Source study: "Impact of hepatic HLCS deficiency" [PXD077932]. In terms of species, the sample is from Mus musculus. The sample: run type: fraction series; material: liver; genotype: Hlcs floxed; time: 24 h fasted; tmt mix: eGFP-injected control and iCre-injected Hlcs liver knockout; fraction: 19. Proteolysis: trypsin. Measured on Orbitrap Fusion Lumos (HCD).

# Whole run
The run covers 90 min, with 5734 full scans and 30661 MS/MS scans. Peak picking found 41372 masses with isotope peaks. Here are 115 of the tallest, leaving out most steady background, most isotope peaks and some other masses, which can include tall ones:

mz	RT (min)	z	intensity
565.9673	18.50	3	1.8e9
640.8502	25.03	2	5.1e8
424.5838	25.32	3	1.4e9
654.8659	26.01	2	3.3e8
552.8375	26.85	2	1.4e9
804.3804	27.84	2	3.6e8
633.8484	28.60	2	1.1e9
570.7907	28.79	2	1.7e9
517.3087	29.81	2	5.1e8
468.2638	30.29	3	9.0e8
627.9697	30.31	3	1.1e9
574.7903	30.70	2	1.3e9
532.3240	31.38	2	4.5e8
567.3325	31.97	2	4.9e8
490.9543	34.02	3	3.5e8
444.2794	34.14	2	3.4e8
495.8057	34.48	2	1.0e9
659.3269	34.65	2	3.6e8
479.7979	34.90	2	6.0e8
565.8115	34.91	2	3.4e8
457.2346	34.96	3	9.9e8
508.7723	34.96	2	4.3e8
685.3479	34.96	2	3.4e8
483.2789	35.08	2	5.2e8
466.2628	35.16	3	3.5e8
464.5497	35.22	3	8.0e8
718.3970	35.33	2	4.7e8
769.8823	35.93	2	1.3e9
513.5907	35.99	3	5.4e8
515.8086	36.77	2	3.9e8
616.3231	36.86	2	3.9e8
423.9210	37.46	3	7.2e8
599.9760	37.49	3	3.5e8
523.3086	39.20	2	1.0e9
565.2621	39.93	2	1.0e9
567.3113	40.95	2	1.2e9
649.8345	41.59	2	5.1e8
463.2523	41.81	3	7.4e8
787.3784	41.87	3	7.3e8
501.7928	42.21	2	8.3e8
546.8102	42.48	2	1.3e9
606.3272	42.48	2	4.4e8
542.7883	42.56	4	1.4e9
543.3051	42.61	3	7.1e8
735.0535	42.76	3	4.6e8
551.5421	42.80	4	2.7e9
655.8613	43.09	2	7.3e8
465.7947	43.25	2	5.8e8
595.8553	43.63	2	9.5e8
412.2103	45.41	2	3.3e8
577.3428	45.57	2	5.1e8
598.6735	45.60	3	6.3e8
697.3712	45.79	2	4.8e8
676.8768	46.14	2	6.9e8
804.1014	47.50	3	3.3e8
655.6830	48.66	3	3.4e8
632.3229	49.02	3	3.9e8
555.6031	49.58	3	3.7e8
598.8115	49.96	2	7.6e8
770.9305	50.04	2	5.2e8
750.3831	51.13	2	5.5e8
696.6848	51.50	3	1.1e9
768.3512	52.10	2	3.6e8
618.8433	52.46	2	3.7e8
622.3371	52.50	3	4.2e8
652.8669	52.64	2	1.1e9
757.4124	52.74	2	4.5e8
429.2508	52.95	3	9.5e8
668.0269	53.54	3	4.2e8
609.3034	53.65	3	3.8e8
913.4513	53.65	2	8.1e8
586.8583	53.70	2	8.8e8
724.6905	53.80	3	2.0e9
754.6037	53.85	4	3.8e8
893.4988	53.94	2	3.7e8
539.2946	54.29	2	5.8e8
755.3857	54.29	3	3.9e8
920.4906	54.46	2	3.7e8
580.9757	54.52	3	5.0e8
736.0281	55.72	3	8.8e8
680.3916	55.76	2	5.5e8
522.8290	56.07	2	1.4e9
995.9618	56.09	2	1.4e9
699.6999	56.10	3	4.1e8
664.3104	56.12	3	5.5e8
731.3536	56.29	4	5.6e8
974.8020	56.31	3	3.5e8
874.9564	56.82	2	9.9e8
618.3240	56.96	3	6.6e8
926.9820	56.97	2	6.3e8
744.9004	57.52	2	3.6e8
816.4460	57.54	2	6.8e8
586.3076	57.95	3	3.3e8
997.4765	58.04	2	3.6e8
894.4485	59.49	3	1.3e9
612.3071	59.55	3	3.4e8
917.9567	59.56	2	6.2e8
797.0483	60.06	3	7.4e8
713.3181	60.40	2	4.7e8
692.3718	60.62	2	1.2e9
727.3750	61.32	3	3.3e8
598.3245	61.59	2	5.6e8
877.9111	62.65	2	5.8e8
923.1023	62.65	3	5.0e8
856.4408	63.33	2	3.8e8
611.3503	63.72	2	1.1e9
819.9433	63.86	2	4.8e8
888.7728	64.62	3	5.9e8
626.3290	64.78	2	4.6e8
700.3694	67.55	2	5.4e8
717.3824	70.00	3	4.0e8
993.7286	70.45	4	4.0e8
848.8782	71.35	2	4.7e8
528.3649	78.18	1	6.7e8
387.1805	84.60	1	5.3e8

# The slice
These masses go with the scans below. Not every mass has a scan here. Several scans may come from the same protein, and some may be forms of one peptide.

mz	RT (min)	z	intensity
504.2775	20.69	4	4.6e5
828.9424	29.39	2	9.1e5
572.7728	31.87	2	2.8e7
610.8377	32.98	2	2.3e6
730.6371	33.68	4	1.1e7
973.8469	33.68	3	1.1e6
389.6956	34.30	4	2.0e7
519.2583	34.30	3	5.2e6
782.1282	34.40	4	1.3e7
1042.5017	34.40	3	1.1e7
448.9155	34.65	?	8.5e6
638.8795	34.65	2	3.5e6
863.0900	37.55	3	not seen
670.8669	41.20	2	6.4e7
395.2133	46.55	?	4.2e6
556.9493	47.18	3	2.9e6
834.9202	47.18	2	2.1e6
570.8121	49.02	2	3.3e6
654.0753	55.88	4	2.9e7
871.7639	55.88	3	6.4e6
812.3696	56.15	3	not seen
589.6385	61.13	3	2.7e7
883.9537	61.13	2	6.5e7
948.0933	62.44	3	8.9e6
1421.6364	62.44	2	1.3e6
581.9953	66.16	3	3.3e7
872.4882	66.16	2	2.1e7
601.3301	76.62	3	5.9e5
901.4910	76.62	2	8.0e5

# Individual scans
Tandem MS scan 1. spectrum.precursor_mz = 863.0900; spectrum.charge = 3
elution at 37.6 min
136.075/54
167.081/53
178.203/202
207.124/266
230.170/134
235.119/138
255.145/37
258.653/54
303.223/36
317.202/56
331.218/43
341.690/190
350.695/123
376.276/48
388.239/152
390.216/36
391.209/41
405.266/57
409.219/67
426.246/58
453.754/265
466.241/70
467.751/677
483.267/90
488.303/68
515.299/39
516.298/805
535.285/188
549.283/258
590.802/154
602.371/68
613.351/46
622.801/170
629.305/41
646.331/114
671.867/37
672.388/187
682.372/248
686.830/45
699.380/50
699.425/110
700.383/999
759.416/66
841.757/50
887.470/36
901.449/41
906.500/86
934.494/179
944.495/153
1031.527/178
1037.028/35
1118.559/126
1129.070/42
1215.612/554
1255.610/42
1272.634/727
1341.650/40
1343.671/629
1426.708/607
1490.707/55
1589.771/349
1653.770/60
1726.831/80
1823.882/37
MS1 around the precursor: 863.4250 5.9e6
Candidate: [+229.1629]-SAQPSPHYM[+15.9949]AGPSSGQIYGPGPR
Conf.: very high, 99%
Next best: -
Source protein: Lipoma-preferred partner homolog (Lpp, Q8BFW7)
Interpreted peaks:
426.246,y4
483.267,y5
646.331,y6
759.416,y7
887.470,y8
944.495,y9
1031.527,y10
1118.559,y11
1215.612,y12
1272.634,y13
1343.671,y14
1490.707,y15
1653.770,y16
317.202,b1
388.239,b2
516.298,b3
613.351,b4
700.383,b5
934.494,b7
467.751,b7^2
549.283,b8^2
622.801,b9^2
686.830,b11^2
255.145,y2-17
409.219,y4-17
466.241,y5-17
629.305,y6-17
1255.610,y13-17
1426.708,y15-64
1589.771,y16-64
1726.831,y17-64
1823.882,y18-64
682.372,b5-18
488.303,a3
672.388,a5
906.500,a7
841.757,precursor-64^3
207.124,PH-28 internal
235.119,PH internal
136.075,Y immonium
230.170,intact tag

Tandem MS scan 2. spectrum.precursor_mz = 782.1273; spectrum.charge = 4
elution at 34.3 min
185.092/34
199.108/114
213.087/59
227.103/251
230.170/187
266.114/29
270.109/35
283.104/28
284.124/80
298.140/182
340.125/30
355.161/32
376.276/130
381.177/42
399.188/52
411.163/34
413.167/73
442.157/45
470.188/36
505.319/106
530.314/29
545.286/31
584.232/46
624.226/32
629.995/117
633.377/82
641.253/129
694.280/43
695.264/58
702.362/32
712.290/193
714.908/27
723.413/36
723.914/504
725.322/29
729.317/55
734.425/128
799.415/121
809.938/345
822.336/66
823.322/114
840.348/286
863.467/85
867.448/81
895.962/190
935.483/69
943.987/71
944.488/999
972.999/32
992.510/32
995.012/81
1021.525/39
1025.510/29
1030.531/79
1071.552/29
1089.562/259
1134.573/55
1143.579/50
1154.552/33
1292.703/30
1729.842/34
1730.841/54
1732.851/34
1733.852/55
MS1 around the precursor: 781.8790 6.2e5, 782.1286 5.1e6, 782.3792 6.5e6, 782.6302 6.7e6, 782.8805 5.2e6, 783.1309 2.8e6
Candidate: DPAEGNGAQPEATPGDGDK[+229.1629]PEETQEK[+229.1629]
Conf.: very high, 99%
Next best: -
Source protein: Neutral alpha-glucosidase AB (Ganab, Q8BHN3)
Interpreted peaks:
376.276,y1
505.319,y2
633.377,y3
734.425,y4
863.467,y5
992.510,y6
1089.562,y7
545.286,y7^2
723.914,y8^2
809.938,y10^2
867.448,y11^2
895.962,y12^2
944.488,y13^2
629.995,y13^3
995.012,y14^2
1030.531,y15^2
1143.579,y17^2
213.087,b2
284.124,b3
413.167,b4
470.188,b5
584.232,b6
641.253,b7
712.290,b8
840.348,b9
1071.552,y7-18
714.908,y8-18^2
935.483,y13-18^2
1021.525,y15-18^2
1134.573,y17-18^2
266.114,b3-18
624.226,b7-17
694.280,b8-18
695.264,b8-17
822.336,b9-18
823.322,b9-17
185.092,a2
199.108,TP internal
227.103,PE internal
270.109,PGD internal
298.140,PAE internal
355.161,QPE internal
399.188,PEAT internal
442.157,PGDGD internal
530.314,GDK[+229.1629] internal
799.415,PGDGDK[+229.1629] internal
230.170,intact tag

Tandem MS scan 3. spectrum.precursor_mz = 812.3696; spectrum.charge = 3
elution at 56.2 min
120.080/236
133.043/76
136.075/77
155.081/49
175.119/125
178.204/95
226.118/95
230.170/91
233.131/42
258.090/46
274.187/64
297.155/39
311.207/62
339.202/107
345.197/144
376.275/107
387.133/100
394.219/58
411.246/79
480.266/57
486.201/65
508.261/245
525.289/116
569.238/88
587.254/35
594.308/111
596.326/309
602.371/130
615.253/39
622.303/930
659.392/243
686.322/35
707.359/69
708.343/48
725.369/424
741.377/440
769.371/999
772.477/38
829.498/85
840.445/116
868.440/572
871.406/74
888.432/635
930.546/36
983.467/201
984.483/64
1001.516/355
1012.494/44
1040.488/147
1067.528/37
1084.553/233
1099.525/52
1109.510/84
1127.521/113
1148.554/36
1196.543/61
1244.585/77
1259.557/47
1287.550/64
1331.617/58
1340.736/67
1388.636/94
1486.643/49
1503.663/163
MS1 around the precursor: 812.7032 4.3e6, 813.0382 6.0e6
Candidate: [+229.1629]-DYNFVN[+0.9840]GSC[+57.0215]M[+15.9949]LYEANHVR
Conf.: very high, 99%
Next best: -
Source protein: Trans-1,2-dihydrobenzene-1,2-diol dehydrogenase (Dhdh, Q9DBB8)
Interpreted peaks:
175.119,y1
274.187,y2
411.246,y3
525.289,y4
596.326,y5
725.369,y6
888.432,y7
1001.516,y8
1148.554,y9
345.197,b1
508.261,b2
622.303,b3
769.371,b4
868.440,b5
983.467,b6
1040.488,b7
1127.521,b8
1287.550,b9
394.219,y3-17
707.359,y6-18
708.343,y6-17
871.406,y7-17
984.483,y8-17
1084.553,y9-64
1244.585,y10-64
1331.617,y11-64
1388.636,y12-64
1503.663,y13-64
1109.510,b8-18
480.266,a2
594.308,a3
741.377,a4
840.445,a5
1012.494,a7
1099.525,a8
1259.557,a9
120.080,F immonium
133.043,C(cam) immonium
136.075,Y immonium
230.170,intact tag

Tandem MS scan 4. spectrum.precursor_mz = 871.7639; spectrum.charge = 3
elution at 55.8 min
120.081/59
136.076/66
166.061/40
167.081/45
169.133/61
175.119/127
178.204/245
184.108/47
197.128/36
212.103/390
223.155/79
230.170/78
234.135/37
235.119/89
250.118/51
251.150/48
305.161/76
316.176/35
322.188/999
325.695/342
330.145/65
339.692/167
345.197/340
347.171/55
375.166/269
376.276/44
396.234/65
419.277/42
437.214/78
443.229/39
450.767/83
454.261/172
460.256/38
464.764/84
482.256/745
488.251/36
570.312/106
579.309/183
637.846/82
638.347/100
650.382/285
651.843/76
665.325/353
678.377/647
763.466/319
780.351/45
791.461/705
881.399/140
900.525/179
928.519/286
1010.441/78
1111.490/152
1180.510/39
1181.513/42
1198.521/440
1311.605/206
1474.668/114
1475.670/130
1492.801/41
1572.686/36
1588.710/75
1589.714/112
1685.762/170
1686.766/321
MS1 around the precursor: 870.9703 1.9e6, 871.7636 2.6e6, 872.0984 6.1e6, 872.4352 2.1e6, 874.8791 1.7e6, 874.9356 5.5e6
Candidate: [+229.1629]-DHPVIHPNYLSTETDVEDFR
Conf.: very high, 99%
Next best: -
Source protein: Choline dehydrogenase, mitochondrial (Chdh, Q8BJ64)
Interpreted peaks:
175.119,y1
322.188,y2
437.214,y3
665.325,y5
780.351,y6
881.399,y7
1010.441,y8
1111.490,y9
1198.521,y10
1311.605,y11
1474.668,y12
1588.710,y13
1685.762,y14
345.197,b1
482.256,b2
579.309,b3
678.377,b4
339.692,b4^2
791.461,b5
396.234,b5^2
928.519,b6
464.764,b6^2
570.312,b8^2
651.843,b9^2
305.161,y2-17
1180.510,y10-18
454.261,a2
650.382,a4
763.466,a5
900.525,a6
169.133,PV-28 internal
184.108,PN-28 internal
197.128,PV internal
212.103,PN internal
223.155,IH-28 internal
235.119,HP internal
251.150,IH internal
375.166,PNY internal
488.251,PNYL internal
120.081,F immonium
136.076,Y immonium
230.170,intact tag
1181.513,y10-18+i
1475.670,y12+i
1589.714,y13+i
1686.766,y14+i

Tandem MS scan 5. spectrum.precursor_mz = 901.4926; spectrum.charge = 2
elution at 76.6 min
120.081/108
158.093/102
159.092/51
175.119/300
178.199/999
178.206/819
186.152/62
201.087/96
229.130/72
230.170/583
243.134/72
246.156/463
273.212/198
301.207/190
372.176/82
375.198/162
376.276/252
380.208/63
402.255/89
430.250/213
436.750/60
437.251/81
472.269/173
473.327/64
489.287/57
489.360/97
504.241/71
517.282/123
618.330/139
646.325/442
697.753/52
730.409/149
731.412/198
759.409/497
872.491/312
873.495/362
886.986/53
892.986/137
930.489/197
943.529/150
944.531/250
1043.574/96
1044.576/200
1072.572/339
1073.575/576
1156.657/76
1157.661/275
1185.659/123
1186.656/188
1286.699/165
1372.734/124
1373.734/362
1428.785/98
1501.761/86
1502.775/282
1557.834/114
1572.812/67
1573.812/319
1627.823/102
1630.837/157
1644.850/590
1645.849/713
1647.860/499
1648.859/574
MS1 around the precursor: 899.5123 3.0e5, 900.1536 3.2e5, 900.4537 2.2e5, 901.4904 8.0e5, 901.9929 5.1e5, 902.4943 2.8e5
Candidate: [+229.1629]-AESELLAEILEEAR
Conf.: very high, 99%
Next best: -
Source protein: Trans-1,2-dihydrobenzene-1,2-diol dehydrogenase (Dhdh, Q9DBB8)
Interpreted peaks:
175.119,y1
246.156,y2
375.198,y3
504.241,y4
730.409,y6
930.489,y8
1043.574,y9
1156.657,y10
1372.734,y12
1501.761,y13
301.207,b1
430.250,b2
517.282,b3
646.325,b4
759.409,b5
872.491,b6
943.529,b7
1072.572,b8
1185.659,b9
158.093,y1-17
229.130,y2-17
273.212,a1
402.255,a2
489.287,a3
618.330,a4
731.412,a5
1044.576,a8
1157.661,a9
892.986,precursor-17^2
372.176,LEE internal
230.170,intact tag

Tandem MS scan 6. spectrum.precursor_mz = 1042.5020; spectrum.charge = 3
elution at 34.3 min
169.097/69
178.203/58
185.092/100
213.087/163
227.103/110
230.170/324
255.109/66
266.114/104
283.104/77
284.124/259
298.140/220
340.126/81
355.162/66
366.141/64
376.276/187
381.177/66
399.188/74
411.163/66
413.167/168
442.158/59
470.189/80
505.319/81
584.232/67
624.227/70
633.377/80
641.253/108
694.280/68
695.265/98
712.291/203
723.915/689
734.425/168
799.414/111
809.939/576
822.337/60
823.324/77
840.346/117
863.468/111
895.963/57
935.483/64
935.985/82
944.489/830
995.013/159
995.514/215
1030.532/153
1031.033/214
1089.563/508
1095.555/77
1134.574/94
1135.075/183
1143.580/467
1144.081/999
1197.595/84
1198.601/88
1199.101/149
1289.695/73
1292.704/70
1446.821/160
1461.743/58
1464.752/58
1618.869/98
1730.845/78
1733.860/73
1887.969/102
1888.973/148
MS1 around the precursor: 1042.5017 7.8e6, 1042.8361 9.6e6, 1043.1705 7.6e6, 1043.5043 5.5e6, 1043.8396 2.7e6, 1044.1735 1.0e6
Same neutral mass as scan 2, in a different charge state and at about the same time. Shared peaks include scan 2's y7, y8^2, y10^2, y12^2, y13^2, y14^2, y15^2 and y17^2.
Candidate: DPAEGNGAQPEATPGDGDK[+229.1629]PEETQEK[+229.1629]
Conf.: very high, 99%
Next best: -
Source protein: Neutral alpha-glucosidase AB (Ganab, Q8BHN3)
Interpreted peaks:
376.276,y1
505.319,y2
633.377,y3
734.425,y4
863.468,y5
1089.563,y7
1446.821,y8
723.915,y8^2
1618.869,y10
809.939,y10^2
895.963,y12^2
1887.969,y13
944.489,y13^2
995.013,y14^2
1030.532,y15^2
1143.580,y17^2
213.087,b2
284.124,b3
413.167,b4
470.189,b5
584.232,b6
641.253,b7
712.291,b8
840.346,b9
935.483,y13-18^2
935.985,y13-17^2
1134.574,y17-18^2
1135.075,y17-17^2
1198.601,y18-18^2
1199.101,y18-17^2
266.114,b3-18
624.227,b7-17
694.280,b8-18
695.265,b8-17
822.337,b9-18
823.324,b9-17
185.092,a2
169.097,PA internal
227.103,PE internal
298.140,PAE internal
355.162,QPE internal
399.188,PEAT internal
442.158,PGDGD internal
799.414,PGDGDK[+229.1629] internal
230.170,intact tag
995.514,y14^2+i
1031.033,y15^2+i
1144.081,y17^2+i
1888.973,y13+i

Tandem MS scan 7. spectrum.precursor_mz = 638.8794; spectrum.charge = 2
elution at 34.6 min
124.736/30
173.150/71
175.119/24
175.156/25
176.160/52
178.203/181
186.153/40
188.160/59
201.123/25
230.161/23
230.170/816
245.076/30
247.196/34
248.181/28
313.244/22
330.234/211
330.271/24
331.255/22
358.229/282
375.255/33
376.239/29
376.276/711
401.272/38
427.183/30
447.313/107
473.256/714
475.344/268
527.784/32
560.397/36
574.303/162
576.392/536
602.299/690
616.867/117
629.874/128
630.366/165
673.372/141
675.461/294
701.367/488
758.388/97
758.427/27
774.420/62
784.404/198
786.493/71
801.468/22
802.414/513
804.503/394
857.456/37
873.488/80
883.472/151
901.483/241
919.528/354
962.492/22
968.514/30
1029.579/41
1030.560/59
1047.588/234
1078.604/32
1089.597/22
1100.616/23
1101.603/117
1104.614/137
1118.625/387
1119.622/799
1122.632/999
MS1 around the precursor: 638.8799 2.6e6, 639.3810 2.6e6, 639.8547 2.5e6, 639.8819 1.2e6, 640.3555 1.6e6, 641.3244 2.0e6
Candidate: [+229.1629]-QDEVTVK[+229.1629]
Conf.: very high, 99%
Next best: -
Source protein: Monocarboxylate transporter 2 (Slc16a7, O70451)
Interpreted peaks:
376.276,y1
475.344,y2
576.392,y3
675.461,y4
804.503,y5
919.528,y6
358.229,b1
473.256,b2
602.299,b3
701.367,b4
802.414,b5
901.483,b6
786.493,y5-18
784.404,b5-18
883.472,b6-18
330.234,a1
574.303,a3
673.372,a4
774.420,a5
873.488,a6
629.874,precursor-18^2
630.366,precursor-17^2
201.123,VT internal
245.076,DE internal
230.170,intact tag

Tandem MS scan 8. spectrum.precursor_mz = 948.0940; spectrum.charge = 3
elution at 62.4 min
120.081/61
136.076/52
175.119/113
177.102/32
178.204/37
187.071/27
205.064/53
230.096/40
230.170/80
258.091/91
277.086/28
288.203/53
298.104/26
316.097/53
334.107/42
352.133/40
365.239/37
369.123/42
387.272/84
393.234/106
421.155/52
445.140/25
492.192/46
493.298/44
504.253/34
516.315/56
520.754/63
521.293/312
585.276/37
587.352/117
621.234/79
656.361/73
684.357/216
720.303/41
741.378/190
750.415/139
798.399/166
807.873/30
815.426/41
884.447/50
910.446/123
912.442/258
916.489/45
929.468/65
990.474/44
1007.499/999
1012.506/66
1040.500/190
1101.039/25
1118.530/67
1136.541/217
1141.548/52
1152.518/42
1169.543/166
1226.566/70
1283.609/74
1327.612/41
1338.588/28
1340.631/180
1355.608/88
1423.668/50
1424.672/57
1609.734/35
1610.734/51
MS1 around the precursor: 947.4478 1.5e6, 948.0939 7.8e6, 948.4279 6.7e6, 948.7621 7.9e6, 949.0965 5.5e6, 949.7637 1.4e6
Candidate: [+229.1629]-YQYGGNQEGEM[+15.9949]GFEPC[+57.0215]YAEVLR
Conf.: very high, 99%
Next best: -
Source protein: Ectonucleoside triphosphate diphosphohydrolase 5 (Entpd5, Q9WUZ9)
Interpreted peaks:
175.119,y1
288.203,y2
387.272,y3
516.315,y4
587.352,y5
750.415,y6
910.446,y7
1007.499,y8
504.253,y8^2
1136.541,y9
1283.609,y10
1340.631,y11
393.234,b1
521.293,b2
684.357,b3
741.378,b4
798.399,b5
912.442,b6
1040.500,b7
1169.543,b8
1226.566,b9
1355.608,b10
990.474,y8-17
1118.530,y9-18
1423.668,y12-64
1609.734,y14-64
1152.518,b8-17
1338.588,b10-17
365.239,a1
493.298,a2
656.361,a3
884.447,a6
1012.506,a7
1141.548,a8
1327.612,a10
187.071,EG internal
205.064,M[+15.9949]G internal
230.096,PC[+57.0215]-28 internal
258.091,PC[+57.0215] internal
277.086,EM[+15.9949] internal
316.097,GEM[+15.9949]-18 internal
334.107,GEM[+15.9949] internal
352.133,M[+15.9949]GF internal
421.155,PC[+57.0215]Y internal
492.192,PC[+57.0215]YA internal
621.234,PC[+57.0215]YAE internal
720.303,PC[+57.0215]YAEV internal
120.081,F immonium
136.076,Y immonium
230.170,intact tag
1424.672,y12-64+i
1610.734,y14-64+i

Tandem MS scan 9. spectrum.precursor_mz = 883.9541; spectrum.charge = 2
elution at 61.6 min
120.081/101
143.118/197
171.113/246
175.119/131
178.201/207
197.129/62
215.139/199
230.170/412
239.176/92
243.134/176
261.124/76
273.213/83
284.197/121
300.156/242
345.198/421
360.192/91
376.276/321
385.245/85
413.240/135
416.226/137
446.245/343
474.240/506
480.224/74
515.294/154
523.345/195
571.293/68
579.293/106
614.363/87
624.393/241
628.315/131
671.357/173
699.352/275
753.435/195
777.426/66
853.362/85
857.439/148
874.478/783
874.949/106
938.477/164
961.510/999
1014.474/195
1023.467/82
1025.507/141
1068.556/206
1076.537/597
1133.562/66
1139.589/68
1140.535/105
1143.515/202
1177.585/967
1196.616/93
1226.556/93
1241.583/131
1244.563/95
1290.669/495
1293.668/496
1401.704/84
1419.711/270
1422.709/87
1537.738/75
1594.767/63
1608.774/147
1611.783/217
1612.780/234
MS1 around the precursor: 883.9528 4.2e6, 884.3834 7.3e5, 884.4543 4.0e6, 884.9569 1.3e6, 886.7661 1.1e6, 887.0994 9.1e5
Candidate: [+229.1629]-DEPGAWEETFK[+229.1629]
Conf.: very high, 99%
Next best: -
Source protein: Neutral alpha-glucosidase AB (Ganab, Q8BHN3)
Interpreted peaks:
376.276,y1
523.345,y2
624.393,y3
753.435,y4
1068.556,y6
1139.589,y7
1196.616,y8
1293.668,y9
1422.709,y10
345.198,b1
474.240,b2
571.293,b3
628.315,b4
699.352,b5
1014.474,b7
1143.515,b8
1244.563,b9
1226.556,b9-18
446.245,a2
671.357,a5
874.949,precursor-18^2
120.081,F immonium
230.170,intact tag

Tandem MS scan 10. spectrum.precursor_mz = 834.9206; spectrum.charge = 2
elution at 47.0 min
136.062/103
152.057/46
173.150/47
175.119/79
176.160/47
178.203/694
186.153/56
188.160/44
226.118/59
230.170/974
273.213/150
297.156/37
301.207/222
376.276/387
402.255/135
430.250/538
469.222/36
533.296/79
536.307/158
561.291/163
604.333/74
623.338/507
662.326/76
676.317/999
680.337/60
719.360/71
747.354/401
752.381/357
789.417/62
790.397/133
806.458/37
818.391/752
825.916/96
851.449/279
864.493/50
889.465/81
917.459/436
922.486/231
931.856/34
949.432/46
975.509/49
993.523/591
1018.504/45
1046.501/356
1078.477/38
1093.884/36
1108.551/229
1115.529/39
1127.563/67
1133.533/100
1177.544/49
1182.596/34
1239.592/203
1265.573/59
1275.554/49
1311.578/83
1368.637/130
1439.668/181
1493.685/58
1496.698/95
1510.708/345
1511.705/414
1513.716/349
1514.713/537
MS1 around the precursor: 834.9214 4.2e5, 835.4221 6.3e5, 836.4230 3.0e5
Candidate: [+229.1629]-AEMDAAVESC[+57.0215]K[+229.1629]
Conf.: very high, 99%
Next best: -
Source protein: Methylmalonate-semialdehyde/malonate-semialdehyde dehydrogenase [acylating], mitochondrial (Aldh6a1, Q9EQ20)
Interpreted peaks:
376.276,y1
536.307,y2
623.338,y3
752.381,y4
851.449,y5
922.486,y6
993.523,y7
1108.551,y8
1239.592,y9
1368.637,y10
301.207,b1
430.250,b2
561.291,b3
676.317,b4
747.354,b5
818.391,b6
917.459,b7
1046.501,b8
1133.533,b9
975.509,y7-18
1115.529,b9-18
1275.554,b10-18
273.213,a1
402.255,a2
533.296,a3
719.360,a5
790.397,a6
889.465,a7
1018.504,a8
825.916,precursor-18^2
230.170,intact tag

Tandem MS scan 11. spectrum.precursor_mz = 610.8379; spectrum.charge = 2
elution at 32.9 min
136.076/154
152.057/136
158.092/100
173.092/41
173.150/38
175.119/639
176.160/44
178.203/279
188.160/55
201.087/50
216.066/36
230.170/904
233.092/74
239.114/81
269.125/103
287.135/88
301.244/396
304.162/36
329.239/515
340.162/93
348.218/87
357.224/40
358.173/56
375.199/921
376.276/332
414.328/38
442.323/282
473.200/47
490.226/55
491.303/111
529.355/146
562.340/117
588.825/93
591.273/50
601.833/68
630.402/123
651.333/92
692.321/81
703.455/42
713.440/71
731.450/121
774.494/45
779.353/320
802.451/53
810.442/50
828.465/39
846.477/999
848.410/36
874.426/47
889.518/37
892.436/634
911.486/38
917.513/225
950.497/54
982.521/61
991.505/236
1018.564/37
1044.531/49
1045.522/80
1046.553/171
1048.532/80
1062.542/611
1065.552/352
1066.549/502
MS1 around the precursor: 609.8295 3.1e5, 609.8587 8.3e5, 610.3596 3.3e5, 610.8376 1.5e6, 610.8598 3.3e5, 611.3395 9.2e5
Candidate: [+229.1629]-VISTTDAER
Conf.: very high, 99%
Next best: -
Source protein: Phosphoacetylglucosamine mutase (Pgm3, Q9CYR6)
Interpreted peaks:
175.119,y1
304.162,y2
375.199,y3
490.226,y4
591.273,y5
692.321,y6
779.353,y7
892.436,y8
329.239,b1
442.323,b2
529.355,b3
630.402,b4
731.450,b5
846.477,b6
917.513,b7
1046.553,b8
158.092,y1-17
287.135,y2-17
358.173,y3-17
473.200,y4-17
874.426,y8-18
713.440,b5-18
828.465,b6-18
301.244,a1
414.328,a2
703.455,a5
889.518,a7
1018.564,a8
601.833,precursor-18^2
173.092,AE-28 internal
201.087,AE internal
230.170,intact tag

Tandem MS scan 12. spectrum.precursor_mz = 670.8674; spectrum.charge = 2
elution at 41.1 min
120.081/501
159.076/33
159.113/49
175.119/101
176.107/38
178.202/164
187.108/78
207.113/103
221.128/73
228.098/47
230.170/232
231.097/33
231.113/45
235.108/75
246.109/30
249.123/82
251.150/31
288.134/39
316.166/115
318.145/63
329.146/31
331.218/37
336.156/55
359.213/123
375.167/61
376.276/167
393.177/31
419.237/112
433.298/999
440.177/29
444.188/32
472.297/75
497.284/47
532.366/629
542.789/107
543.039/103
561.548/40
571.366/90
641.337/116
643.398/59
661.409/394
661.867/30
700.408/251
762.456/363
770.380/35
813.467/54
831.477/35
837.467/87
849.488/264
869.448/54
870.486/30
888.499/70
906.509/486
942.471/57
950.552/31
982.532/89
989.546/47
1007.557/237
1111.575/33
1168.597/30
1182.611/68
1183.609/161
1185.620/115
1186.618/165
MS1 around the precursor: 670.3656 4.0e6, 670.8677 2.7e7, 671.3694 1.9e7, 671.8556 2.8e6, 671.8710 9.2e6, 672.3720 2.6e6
Candidate: [+229.1629]-EIVEHLSER
Conf.: moderate, 75%
Next best: -
Source protein: UDP-glucuronosyltransferase 1A6 (Ugt1a6, Q64435), if the peptide is right
Interpreted peaks:
175.119,y1
641.337,y5
770.380,y6
869.448,y7
982.532,y8
359.213,b1
472.297,b2
571.366,b3
700.408,b4
837.467,b5
419.237,b5^2
950.552,b6
331.218,a1
661.867,precursor-18^2
230.170,intact tag

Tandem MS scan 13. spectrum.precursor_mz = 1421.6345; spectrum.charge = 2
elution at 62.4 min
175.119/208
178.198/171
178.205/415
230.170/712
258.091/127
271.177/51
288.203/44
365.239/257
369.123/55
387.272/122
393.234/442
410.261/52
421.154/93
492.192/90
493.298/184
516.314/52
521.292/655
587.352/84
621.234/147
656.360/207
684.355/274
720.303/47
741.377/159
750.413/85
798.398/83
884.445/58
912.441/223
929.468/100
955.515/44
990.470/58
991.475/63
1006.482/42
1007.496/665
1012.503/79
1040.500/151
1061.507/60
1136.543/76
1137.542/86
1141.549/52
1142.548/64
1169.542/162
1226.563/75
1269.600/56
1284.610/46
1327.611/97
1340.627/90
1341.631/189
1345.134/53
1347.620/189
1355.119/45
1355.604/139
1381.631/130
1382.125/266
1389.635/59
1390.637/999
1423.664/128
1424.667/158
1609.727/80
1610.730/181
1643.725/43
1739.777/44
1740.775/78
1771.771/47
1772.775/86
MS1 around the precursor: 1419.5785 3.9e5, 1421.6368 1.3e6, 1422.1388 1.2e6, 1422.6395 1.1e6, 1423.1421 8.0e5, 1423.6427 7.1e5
Same neutral mass as scan 8, in a different charge state and at about the same time. The peaks in common include that scan's y2, y3, y4, y5, y6, y8, y9 and y11.
Candidate: [+229.1629]-YQYGGNQEGEM[+15.9949]GFEPC[+57.0215]YAEVLR
Conf.: very high, 99%
Next best: -
Source protein: Ectonucleoside triphosphate diphosphohydrolase 5 (Entpd5, Q9WUZ9)
Interpreted peaks:
175.119,y1
288.203,y2
387.272,y3
516.314,y4
587.352,y5
750.413,y6
1007.496,y8
1136.543,y9
1340.627,y11
393.234,b1
521.292,b2
684.355,b3
741.377,b4
798.398,b5
912.441,b6
1040.500,b7
1169.542,b8
1226.563,b9
1355.604,b10
271.177,y2-17
990.470,y8-17
1423.664,y12-64
1609.727,y14-64
1771.771,b14-64
365.239,a1
493.298,a2
656.360,a3
884.445,a6
1012.503,a7
1141.549,a8
1327.611,a10
1389.635,precursor-64^2
258.091,PC[+57.0215] internal
421.154,PC[+57.0215]Y internal
492.192,PC[+57.0215]YA internal
621.234,PC[+57.0215]YAE internal
720.303,PC[+57.0215]YAEV internal
230.170,intact tag
991.475,y8-17+i
1137.542,y9+i
1142.548,a8+i
1424.667,y12-64+i
1772.775,b14-64+i

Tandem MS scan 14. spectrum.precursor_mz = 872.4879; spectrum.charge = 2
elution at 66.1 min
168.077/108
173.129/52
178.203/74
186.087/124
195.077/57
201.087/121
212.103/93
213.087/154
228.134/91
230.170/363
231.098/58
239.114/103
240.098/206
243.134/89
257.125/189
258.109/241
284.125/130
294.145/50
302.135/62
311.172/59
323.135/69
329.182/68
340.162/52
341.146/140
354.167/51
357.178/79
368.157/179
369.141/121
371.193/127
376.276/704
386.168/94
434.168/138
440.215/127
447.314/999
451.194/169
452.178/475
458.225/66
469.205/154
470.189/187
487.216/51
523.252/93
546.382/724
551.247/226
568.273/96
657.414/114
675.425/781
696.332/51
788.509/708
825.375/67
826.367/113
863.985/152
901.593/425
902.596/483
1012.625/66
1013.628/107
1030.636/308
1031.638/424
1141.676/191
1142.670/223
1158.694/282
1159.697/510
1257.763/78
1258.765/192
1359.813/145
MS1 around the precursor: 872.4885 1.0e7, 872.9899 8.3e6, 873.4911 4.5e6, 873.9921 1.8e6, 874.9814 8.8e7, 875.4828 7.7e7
Candidate: QGAETVQELLEVAK[+229.1629]
Conf.: very high, 99%
Next best: -
Source protein: Ectonucleoside triphosphate diphosphohydrolase 5 (Entpd5, Q9WUZ9)
Interpreted peaks:
376.276,y1
447.314,y2
546.382,y3
675.425,y4
788.509,y5
901.593,y6
1030.636,y7
1158.694,y8
1257.763,y9
186.087,b2
257.125,b3
386.168,b4
487.216,b5
657.414,y4-18
1012.625,y7-18
1141.676,y8-17
168.077,b2-18
239.114,b3-18
240.098,b3-17
368.157,b4-18
369.141,b4-17
469.205,b5-18
470.189,b5-17
568.273,b6-18
696.332,b7-18
825.375,b8-18
826.367,b8-17
201.087,AE internal
213.087,ET-18 internal
228.134,VQ internal
231.098,ET internal
243.134,EL internal
258.109,QE internal
284.125,AET-18 internal
302.135,AET internal
311.172,TVQ-18 internal
329.182,TVQ internal
357.178,VQE internal
371.193,QEL internal
458.225,ETVQ internal
230.170,intact tag
902.596,y6+i
1142.670,y8-17+i

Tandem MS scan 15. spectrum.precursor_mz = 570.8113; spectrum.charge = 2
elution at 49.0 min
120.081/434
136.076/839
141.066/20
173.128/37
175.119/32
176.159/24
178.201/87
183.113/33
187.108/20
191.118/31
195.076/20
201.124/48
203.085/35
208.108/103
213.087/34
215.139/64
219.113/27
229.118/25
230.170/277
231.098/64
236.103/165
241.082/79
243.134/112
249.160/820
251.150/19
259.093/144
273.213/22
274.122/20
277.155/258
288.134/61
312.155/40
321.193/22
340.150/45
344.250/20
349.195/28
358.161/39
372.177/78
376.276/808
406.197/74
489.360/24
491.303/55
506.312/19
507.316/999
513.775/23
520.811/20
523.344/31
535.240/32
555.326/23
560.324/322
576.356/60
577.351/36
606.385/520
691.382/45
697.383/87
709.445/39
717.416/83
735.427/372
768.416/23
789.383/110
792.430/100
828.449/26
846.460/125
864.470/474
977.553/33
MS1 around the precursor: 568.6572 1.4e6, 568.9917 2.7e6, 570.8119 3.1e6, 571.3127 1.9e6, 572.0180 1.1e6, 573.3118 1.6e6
Candidate: YLEEVMK[+229.1629]
Conf.: very high, 99%
Next best: -
Source protein: Phosphoacetylglucosamine mutase (Pgm3, Q9CYR6)
Interpreted peaks:
376.276,y1
507.316,y2
606.385,y3
735.427,y4
864.470,y5
977.553,y6
277.155,b2
406.197,b3
535.240,b4
717.416,y4-18
846.460,y5-18
249.160,a2
201.124,EV-28 internal
215.139,LE-28 internal
229.118,EV internal
231.098,EE-28 internal
241.082,EE-18 internal
243.134,LE internal
259.093,EE internal
340.150,EEV-18 internal
358.161,EEV internal
372.177,LEE internal
136.076,Y immonium
230.170,intact tag

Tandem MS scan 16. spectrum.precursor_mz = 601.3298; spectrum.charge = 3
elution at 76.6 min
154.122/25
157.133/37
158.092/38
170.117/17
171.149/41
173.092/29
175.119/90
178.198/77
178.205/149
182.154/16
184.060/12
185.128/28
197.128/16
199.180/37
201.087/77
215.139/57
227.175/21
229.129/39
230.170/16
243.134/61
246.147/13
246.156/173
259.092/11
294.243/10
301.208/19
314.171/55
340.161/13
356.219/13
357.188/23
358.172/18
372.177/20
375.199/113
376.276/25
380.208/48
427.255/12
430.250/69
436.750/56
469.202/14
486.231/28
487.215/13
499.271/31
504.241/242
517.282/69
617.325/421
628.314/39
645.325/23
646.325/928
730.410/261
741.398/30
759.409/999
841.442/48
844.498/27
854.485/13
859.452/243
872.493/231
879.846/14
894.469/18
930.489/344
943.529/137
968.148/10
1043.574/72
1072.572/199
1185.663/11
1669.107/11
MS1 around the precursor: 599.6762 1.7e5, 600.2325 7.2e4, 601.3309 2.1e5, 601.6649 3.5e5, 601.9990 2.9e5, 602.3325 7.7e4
Same neutral mass as scan 5, at another charge and at about the same time. Shared peaks include scan 5's b9, y1, y2, y3, y4, y6, y8 and y9.
Candidate: [+229.1629]-AESELLAEILEEAR
Conf.: very high, 99%
Next best: -
Source protein: Trans-1,2-dihydrobenzene-1,2-diol dehydrogenase (Dhdh, Q9DBB8)
Interpreted peaks:
175.119,y1
246.156,y2
375.199,y3
504.241,y4
617.325,y5
730.410,y6
859.452,y7
930.489,y8
1043.574,y9
301.208,b1
430.250,b2
517.282,b3
646.325,b4
759.409,b5
872.493,b6
943.529,b7
1072.572,b8
1185.663,b9
158.092,y1-17
229.129,y2-17
357.188,y3-18
358.172,y3-17
486.231,y4-18
487.215,y4-17
841.442,y7-18
499.271,b3-18
628.314,b4-18
741.398,b5-18
854.485,b6-18
844.498,a6
157.133,LA-28 internal
173.092,AE-28 internal
185.128,LA internal
199.180,LL-28 internal
201.087,AE internal
215.139,EL-28 internal
227.175,LL internal
243.134,EL internal
259.092,EE internal
314.171,LAE internal
356.219,ELL internal
372.177,LEE internal
427.255,ELLA internal
230.170,intact tag

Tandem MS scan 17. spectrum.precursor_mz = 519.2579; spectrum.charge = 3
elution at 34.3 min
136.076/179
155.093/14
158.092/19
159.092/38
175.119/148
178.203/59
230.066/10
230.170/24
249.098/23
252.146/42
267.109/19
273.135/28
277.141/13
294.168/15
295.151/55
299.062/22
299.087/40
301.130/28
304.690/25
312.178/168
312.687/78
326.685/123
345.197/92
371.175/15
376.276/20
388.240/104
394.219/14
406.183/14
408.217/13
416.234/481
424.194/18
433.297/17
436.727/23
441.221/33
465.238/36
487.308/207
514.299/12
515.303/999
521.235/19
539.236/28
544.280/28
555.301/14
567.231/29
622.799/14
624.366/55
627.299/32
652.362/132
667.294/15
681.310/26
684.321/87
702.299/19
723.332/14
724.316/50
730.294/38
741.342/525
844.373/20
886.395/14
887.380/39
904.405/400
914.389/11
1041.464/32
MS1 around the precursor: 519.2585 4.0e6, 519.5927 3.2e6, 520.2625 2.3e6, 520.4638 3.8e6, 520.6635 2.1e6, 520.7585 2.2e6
Candidate: [+229.1629]-DAVHYGGWEHR
Conf.: very high, 99%
Next best: -
Source protein: Neutral alpha-glucosidase AB (Ganab, Q8BHN3)
Interpreted peaks:
175.119,y1
312.178,y2
441.221,y3
627.299,y4
684.321,y5
741.342,y6
371.175,y6^2
904.405,y7
1041.464,y8
521.235,y8^2
345.197,b1
416.234,b2
515.303,b3
652.362,b4
326.685,b4^2
408.217,b5^2
436.727,b6^2
465.238,b7^2
622.799,b9^2
158.092,y1-17
294.168,y2-18
295.151,y2-17
424.194,y3-17
667.294,y5-17
723.332,y6-18
724.316,y6-17
886.395,y7-18
887.380,y7-17
388.240,a2
487.308,a3
624.366,a4
249.098,EH-18 internal
267.109,EH internal
273.135,HY-28 internal
301.130,HY internal
136.076,Y immonium
159.092,W immonium
230.170,intact tag

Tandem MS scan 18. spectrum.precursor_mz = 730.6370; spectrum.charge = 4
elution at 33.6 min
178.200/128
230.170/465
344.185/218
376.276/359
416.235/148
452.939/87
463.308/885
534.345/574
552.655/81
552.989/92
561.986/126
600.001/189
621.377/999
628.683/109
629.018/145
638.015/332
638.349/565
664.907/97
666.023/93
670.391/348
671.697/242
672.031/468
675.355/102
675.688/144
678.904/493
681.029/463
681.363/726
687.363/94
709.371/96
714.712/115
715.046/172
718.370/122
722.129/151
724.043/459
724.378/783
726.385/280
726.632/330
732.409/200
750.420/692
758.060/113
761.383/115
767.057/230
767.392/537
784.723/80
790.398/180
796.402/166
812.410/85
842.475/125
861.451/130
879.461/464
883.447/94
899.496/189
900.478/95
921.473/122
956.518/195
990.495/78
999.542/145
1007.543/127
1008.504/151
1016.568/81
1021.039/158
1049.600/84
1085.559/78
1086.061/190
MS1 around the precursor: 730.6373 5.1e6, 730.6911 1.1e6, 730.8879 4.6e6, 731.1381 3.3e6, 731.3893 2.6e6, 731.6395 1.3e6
Candidate: [+229.1629]-ADRDAAAVK[+229.1629]PTENNEEESASK[+229.1629]
Conf.: very high, 99%
Next best: -
Source protein: Eukaryotic translation initiation factor 5B (Eif5b, Q05D44)
Interpreted peaks:
376.276,y1
463.308,y2
534.345,y3
621.377,y4
750.420,y5
879.461,y6
1008.504,y7
416.235,b2
687.363,b4
344.185,b4^2
900.478,b7
999.542,b8
678.904,b9^2
452.939,b9^3
842.475,b12^2
561.986,b12^3
899.496,b13^2
600.001,b13^3
956.518,b14^2
638.015,b14^3
1021.039,b15^2
681.029,b15^3
1085.559,b16^2
724.043,b16^3
767.057,b17^3
732.409,y5-18
861.451,y6-18
990.495,y7-18
812.410,b6-17
883.447,b7-17
670.391,b9-17^2
726.385,precursor-17^4
230.170,intact tag
638.349,b14^3+i
681.363,b15^3+i
724.378,b16^3+i
726.632,precursor-17^4+i
767.392,b17^3+i
1086.061,b16^2+i

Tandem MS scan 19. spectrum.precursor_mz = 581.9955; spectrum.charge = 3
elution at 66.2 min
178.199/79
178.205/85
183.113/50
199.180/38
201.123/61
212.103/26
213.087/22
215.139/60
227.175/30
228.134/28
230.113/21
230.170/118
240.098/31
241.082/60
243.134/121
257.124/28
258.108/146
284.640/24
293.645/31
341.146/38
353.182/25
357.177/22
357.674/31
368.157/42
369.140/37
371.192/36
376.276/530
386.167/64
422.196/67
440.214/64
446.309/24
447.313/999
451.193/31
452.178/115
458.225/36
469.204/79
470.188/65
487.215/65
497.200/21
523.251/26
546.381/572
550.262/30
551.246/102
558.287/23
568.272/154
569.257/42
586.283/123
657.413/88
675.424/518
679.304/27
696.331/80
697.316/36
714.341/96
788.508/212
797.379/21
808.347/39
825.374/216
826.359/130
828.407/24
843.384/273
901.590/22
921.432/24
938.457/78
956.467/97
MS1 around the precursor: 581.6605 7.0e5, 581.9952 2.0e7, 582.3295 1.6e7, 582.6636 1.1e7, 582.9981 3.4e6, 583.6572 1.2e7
Same neutral mass as scan 14, at another charge and at about the same time. Shared peaks include scan 14's b4, b5, y1, y2, y3, y4, y5 and y6.
Candidate: QGAETVQELLEVAK[+229.1629]
Conf.: very high, 99%
Next best: -
Source protein: Ectonucleoside triphosphate diphosphohydrolase 5 (Entpd5, Q9WUZ9)
Interpreted peaks:
376.276,y1
447.313,y2
546.381,y3
675.424,y4
788.508,y5
901.590,y6
257.124,b3
386.167,b4
487.215,b5
586.283,b6
714.341,b7
843.384,b8
956.467,b9
657.413,y4-18
240.098,b3-17
368.157,b4-18
369.140,b4-17
469.204,b5-18
470.188,b5-17
568.272,b6-18
569.257,b6-17
696.331,b7-18
697.316,b7-17
825.374,b8-18
826.359,b8-17
938.457,b9-18
558.287,a6
183.113,TV-18 internal
199.180,LL-28 internal
201.123,TV internal
215.139,EL-28 internal
227.175,LL internal
228.134,VQ internal
230.113,QE-28 internal
243.134,EL internal
258.108,QE internal
353.182,QEL-18 internal
357.177,VQE internal
371.192,QEL internal
458.225,ETVQ internal
230.170,intact tag

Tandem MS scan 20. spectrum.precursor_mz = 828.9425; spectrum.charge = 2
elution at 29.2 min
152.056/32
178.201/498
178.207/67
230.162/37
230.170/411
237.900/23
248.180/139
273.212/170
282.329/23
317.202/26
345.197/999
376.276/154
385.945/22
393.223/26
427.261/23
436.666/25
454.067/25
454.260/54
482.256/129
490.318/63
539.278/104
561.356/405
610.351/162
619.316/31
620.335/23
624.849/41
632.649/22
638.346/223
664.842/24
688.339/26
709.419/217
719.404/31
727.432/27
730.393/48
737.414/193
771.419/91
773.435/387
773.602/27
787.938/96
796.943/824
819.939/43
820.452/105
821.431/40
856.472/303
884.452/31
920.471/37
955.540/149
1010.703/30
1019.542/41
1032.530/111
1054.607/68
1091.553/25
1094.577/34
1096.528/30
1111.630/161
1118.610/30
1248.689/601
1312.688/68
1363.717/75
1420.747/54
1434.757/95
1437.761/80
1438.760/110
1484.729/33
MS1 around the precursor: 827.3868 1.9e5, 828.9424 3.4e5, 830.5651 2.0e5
Candidate: [+229.1629]-N[+0.9840]HGVVM[+15.9949]PDANK[+229.1629]
Conf.: very high, 99%
Next best: -
Source protein: Methylmalonate-semialdehyde/malonate-semialdehyde dehydrogenase [acylating], mitochondrial (Aldh6a1, Q9EQ20)
Interpreted peaks:
376.276,y1
490.318,y2
561.356,y3
773.435,y5
920.471,y6
1019.542,y7
1118.610,y8
1312.688,y10
345.197,b1
482.256,b2
539.278,b3
638.346,b4
737.414,b5
884.452,b6
1096.528,b8
856.472,y6-64
955.540,y7-64
1054.607,y8-64
1111.630,y9-64
1248.689,y10-64
620.335,b4-18
719.404,b5-18
820.452,b6-64
1032.530,b8-64
317.202,a1
454.260,a2
610.351,a4
709.419,a5
796.943,precursor-64^2
819.939,precursor-18^2
393.223,HGVV internal
230.170,intact tag

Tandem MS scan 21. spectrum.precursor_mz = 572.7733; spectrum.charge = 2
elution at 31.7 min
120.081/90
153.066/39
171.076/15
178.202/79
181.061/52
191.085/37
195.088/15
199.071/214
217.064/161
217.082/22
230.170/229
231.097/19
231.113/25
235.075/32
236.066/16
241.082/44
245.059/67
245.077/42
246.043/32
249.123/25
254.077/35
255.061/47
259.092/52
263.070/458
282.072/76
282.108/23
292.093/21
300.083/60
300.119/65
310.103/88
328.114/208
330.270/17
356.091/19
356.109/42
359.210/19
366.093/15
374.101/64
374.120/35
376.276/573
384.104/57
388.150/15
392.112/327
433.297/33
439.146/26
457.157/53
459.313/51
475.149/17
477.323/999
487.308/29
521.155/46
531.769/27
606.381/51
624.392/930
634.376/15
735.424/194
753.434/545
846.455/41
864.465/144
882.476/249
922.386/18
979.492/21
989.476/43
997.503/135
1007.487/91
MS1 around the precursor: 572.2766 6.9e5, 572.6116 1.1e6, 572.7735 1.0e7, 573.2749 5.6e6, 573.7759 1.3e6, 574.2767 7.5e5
Candidate: M[+15.9949]DEEFTK[+229.1629]
Conf.: very high, 99%
Next best: -
Source protein: Eukaryotic translation initiation factor 3 subunit C (Eif3c, Q8R1B4)
Interpreted peaks:
376.276,y1
477.323,y2
624.392,y3
753.434,y4
882.476,y5
997.503,y6
263.070,b2
392.112,b3
521.155,b4
459.313,y2-18
606.381,y3-18
735.424,y4-18
864.465,y5-18
979.492,y6-18
199.071,b2-64
245.059,b2-18
328.114,b3-64
374.101,b3-18
457.157,b4-64
235.075,a2
217.082,DE-28 internal
231.097,EE-28 internal
231.113,FT-18 internal
241.082,EE-18 internal
245.077,DE internal
249.123,FT internal
259.092,EE internal
356.109,DEE-18 internal
374.120,DEE internal
120.081,F immonium
230.170,intact tag

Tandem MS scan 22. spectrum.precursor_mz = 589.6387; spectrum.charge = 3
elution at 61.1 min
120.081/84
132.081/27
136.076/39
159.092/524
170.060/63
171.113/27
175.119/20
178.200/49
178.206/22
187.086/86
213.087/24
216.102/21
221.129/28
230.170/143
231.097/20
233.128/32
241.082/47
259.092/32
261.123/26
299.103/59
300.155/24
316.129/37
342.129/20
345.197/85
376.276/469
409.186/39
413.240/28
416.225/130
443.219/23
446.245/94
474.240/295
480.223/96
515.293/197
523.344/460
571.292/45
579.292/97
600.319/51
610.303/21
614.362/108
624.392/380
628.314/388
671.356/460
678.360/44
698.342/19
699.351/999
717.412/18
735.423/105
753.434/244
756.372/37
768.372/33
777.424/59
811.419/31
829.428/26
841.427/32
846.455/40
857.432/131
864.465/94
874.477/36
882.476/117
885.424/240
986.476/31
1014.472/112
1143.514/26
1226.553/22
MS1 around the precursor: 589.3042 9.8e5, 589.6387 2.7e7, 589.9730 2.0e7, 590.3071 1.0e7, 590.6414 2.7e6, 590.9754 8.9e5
Same neutral mass as scan 9, at another charge and at about the same time. The peaks in common include that scan's b4, b5, b7, b8, y1, y2, y3 and y4.
Candidate: [+229.1629]-DEPGAWEETFK[+229.1629]
Conf.: very high, 99%
Next best: -
Source protein: Neutral alpha-glucosidase AB (Ganab, Q8BHN3)
Interpreted peaks:
376.276,y1
523.344,y2
624.392,y3
753.434,y4
882.476,y5
345.197,b1
474.240,b2
571.292,b3
628.314,b4
699.351,b5
885.424,b6
1014.472,b7
1143.514,b8
735.423,y4-18
864.465,y5-18
610.303,b4-18
1226.553,b9-18
446.245,a2
600.319,a4
671.356,a5
857.432,a6
986.476,a7
213.087,ET-18 internal
231.097,ET internal
241.082,EE-18 internal
259.092,EE internal
316.129,WE internal
120.081,F immonium
159.092,W immonium
230.170,intact tag

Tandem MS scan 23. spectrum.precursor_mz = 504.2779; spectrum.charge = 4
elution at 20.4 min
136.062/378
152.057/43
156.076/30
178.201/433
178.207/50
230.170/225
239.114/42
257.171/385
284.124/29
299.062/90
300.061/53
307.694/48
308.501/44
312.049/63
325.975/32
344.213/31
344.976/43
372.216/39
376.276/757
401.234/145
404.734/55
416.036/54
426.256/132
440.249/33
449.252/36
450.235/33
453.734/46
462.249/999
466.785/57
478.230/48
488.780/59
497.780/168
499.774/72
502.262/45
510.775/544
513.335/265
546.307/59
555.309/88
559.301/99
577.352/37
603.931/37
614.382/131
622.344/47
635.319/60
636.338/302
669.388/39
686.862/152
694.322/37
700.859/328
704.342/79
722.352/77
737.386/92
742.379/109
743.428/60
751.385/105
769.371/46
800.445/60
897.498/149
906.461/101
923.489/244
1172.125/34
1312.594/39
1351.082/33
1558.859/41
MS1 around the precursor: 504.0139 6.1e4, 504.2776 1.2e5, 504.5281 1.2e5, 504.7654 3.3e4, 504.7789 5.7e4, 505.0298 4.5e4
Candidate: [+229.1629]-GGGPGPRDPPPGETHK[+229.1629]
Conf.: very high, 99%
Next best: -
Source protein: Ras-related protein R-Ras (Rras, P10833)
Interpreted peaks:
376.276,y1
513.335,y2
257.171,y2^2
614.382,y3
307.694,y3^2
743.428,y4
372.216,y4^2
800.445,y5
897.498,y6
449.252,y6^2
497.780,y7^2
546.307,y8^2
344.213,b2
401.234,b3
555.309,b5
404.734,b7^2
923.489,b8
462.249,b8^2
510.775,b9^2
559.301,b10^2
636.338,b12^2
700.859,b13^2
751.385,b14^2
440.249,y6-18^2
906.461,b8-17
453.734,b8-17^2
502.262,b9-17^2
742.379,b14-18^2
499.774,precursor-18^4
239.114,TH internal
284.124,PGE internal
478.230,PPPGE internal
230.170,intact tag

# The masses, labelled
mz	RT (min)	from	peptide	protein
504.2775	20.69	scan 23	[+229.1629]-GGGPGPRDPPPGETHK[+229.1629]	Rras
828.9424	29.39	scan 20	[+229.1629]-N[+0.9840]HGVVM[+15.9949]PDANK[+229.1629]	Aldh6a1
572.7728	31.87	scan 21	M[+15.9949]DEEFTK[+229.1629]	Eif3c
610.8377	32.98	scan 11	[+229.1629]-VISTTDAER	Pgm3
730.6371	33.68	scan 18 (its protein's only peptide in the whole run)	[+229.1629]-ADRDAAAVK[+229.1629]PTENNEEESASK[+229.1629]	Eif5b (rests on one peptide)
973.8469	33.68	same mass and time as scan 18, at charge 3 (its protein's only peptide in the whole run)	[+229.1629]-ADRDAAAVK[+229.1629]PTENNEEESASK[+229.1629]	Eif5b (rests on one peptide)
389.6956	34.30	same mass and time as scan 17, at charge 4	[+229.1629]-DAVHYGGWEHR	Ganab
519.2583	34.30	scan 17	[+229.1629]-DAVHYGGWEHR	Ganab
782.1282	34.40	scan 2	DPAEGNGAQPEATPGDGDK[+229.1629]PEETQEK[+229.1629]	Ganab
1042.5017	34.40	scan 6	DPAEGNGAQPEATPGDGDK[+229.1629]PEETQEK[+229.1629]	Ganab
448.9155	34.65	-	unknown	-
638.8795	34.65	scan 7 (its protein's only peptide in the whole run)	[+229.1629]-QDEVTVK[+229.1629]	Slc16a7 (rests on one peptide)
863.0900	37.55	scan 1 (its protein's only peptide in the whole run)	[+229.1629]-SAQPSPHYM[+15.9949]AGPSSGQIYGPGPR	Lpp (rests on one peptide)
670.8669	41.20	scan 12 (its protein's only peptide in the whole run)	[+229.1629]-EIVEHLSER (uncertain)	Ugt1a6, if the peptide is right (rests on one peptide)
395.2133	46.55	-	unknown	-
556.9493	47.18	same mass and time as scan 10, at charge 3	[+229.1629]-AEMDAAVESC[+57.0215]K[+229.1629]	Aldh6a1
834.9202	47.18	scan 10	[+229.1629]-AEMDAAVESC[+57.0215]K[+229.1629]	Aldh6a1
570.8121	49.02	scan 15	YLEEVMK[+229.1629]	Pgm3
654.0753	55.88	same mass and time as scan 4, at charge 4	[+229.1629]-DHPVIHPNYLSTETDVEDFR	Chdh
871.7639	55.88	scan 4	[+229.1629]-DHPVIHPNYLSTETDVEDFR	Chdh
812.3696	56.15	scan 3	[+229.1629]-DYNFVN[+0.9840]GSC[+57.0215]M[+15.9949]LYEANHVR	Dhdh
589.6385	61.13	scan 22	[+229.1629]-DEPGAWEETFK[+229.1629]	Ganab
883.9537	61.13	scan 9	[+229.1629]-DEPGAWEETFK[+229.1629]	Ganab
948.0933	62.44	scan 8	[+229.1629]-YQYGGNQEGEM[+15.9949]GFEPC[+57.0215]YAEVLR	Entpd5
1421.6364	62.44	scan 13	[+229.1629]-YQYGGNQEGEM[+15.9949]GFEPC[+57.0215]YAEVLR	Entpd5
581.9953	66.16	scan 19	QGAETVQELLEVAK[+229.1629]	Entpd5
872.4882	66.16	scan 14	QGAETVQELLEVAK[+229.1629]	Entpd5
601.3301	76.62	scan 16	[+229.1629]-AESELLAEILEEAR	Dhdh
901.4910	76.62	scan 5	[+229.1629]-AESELLAEILEEAR	Dhdh

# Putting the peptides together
- Scans 2, 6, 9, 17 and 22: 3 peptides of Neutral alpha-glucosidase AB (Ganab, Q8BHN3). These scans cover residues 192-217, 221-231 and 559-569 of its 944 residues.
- Scans 3, 5 and 16: 2 peptides of Trans-1,2-dihydrobenzene-1,2-diol dehydrogenase (Dhdh, Q9DBB8). These scans cover residues 275-292 and 308-321 of its 333 residues.
- Scans 8, 13, 14 and 19: 2 peptides of Ectonucleoside triphosphate diphosphohydrolase 5 (Entpd5, Q9WUZ9). These scans cover residues 98-111 and 287-308 of its 427 residues.
- Scans 10 and 20: 2 peptides of Methylmalonate-semialdehyde/malonate-semialdehyde dehydrogenase [acylating], mitochondrial (Aldh6a1, Q9EQ20). These scans cover residues 77-87 and 288-298 of its 535 residues.
- Scans 11 and 15: 2 peptides of Phosphoacetylglucosamine mutase (Pgm3, Q9CYR6). These scans cover residues 337-343 and 461-469 of its 542 residues.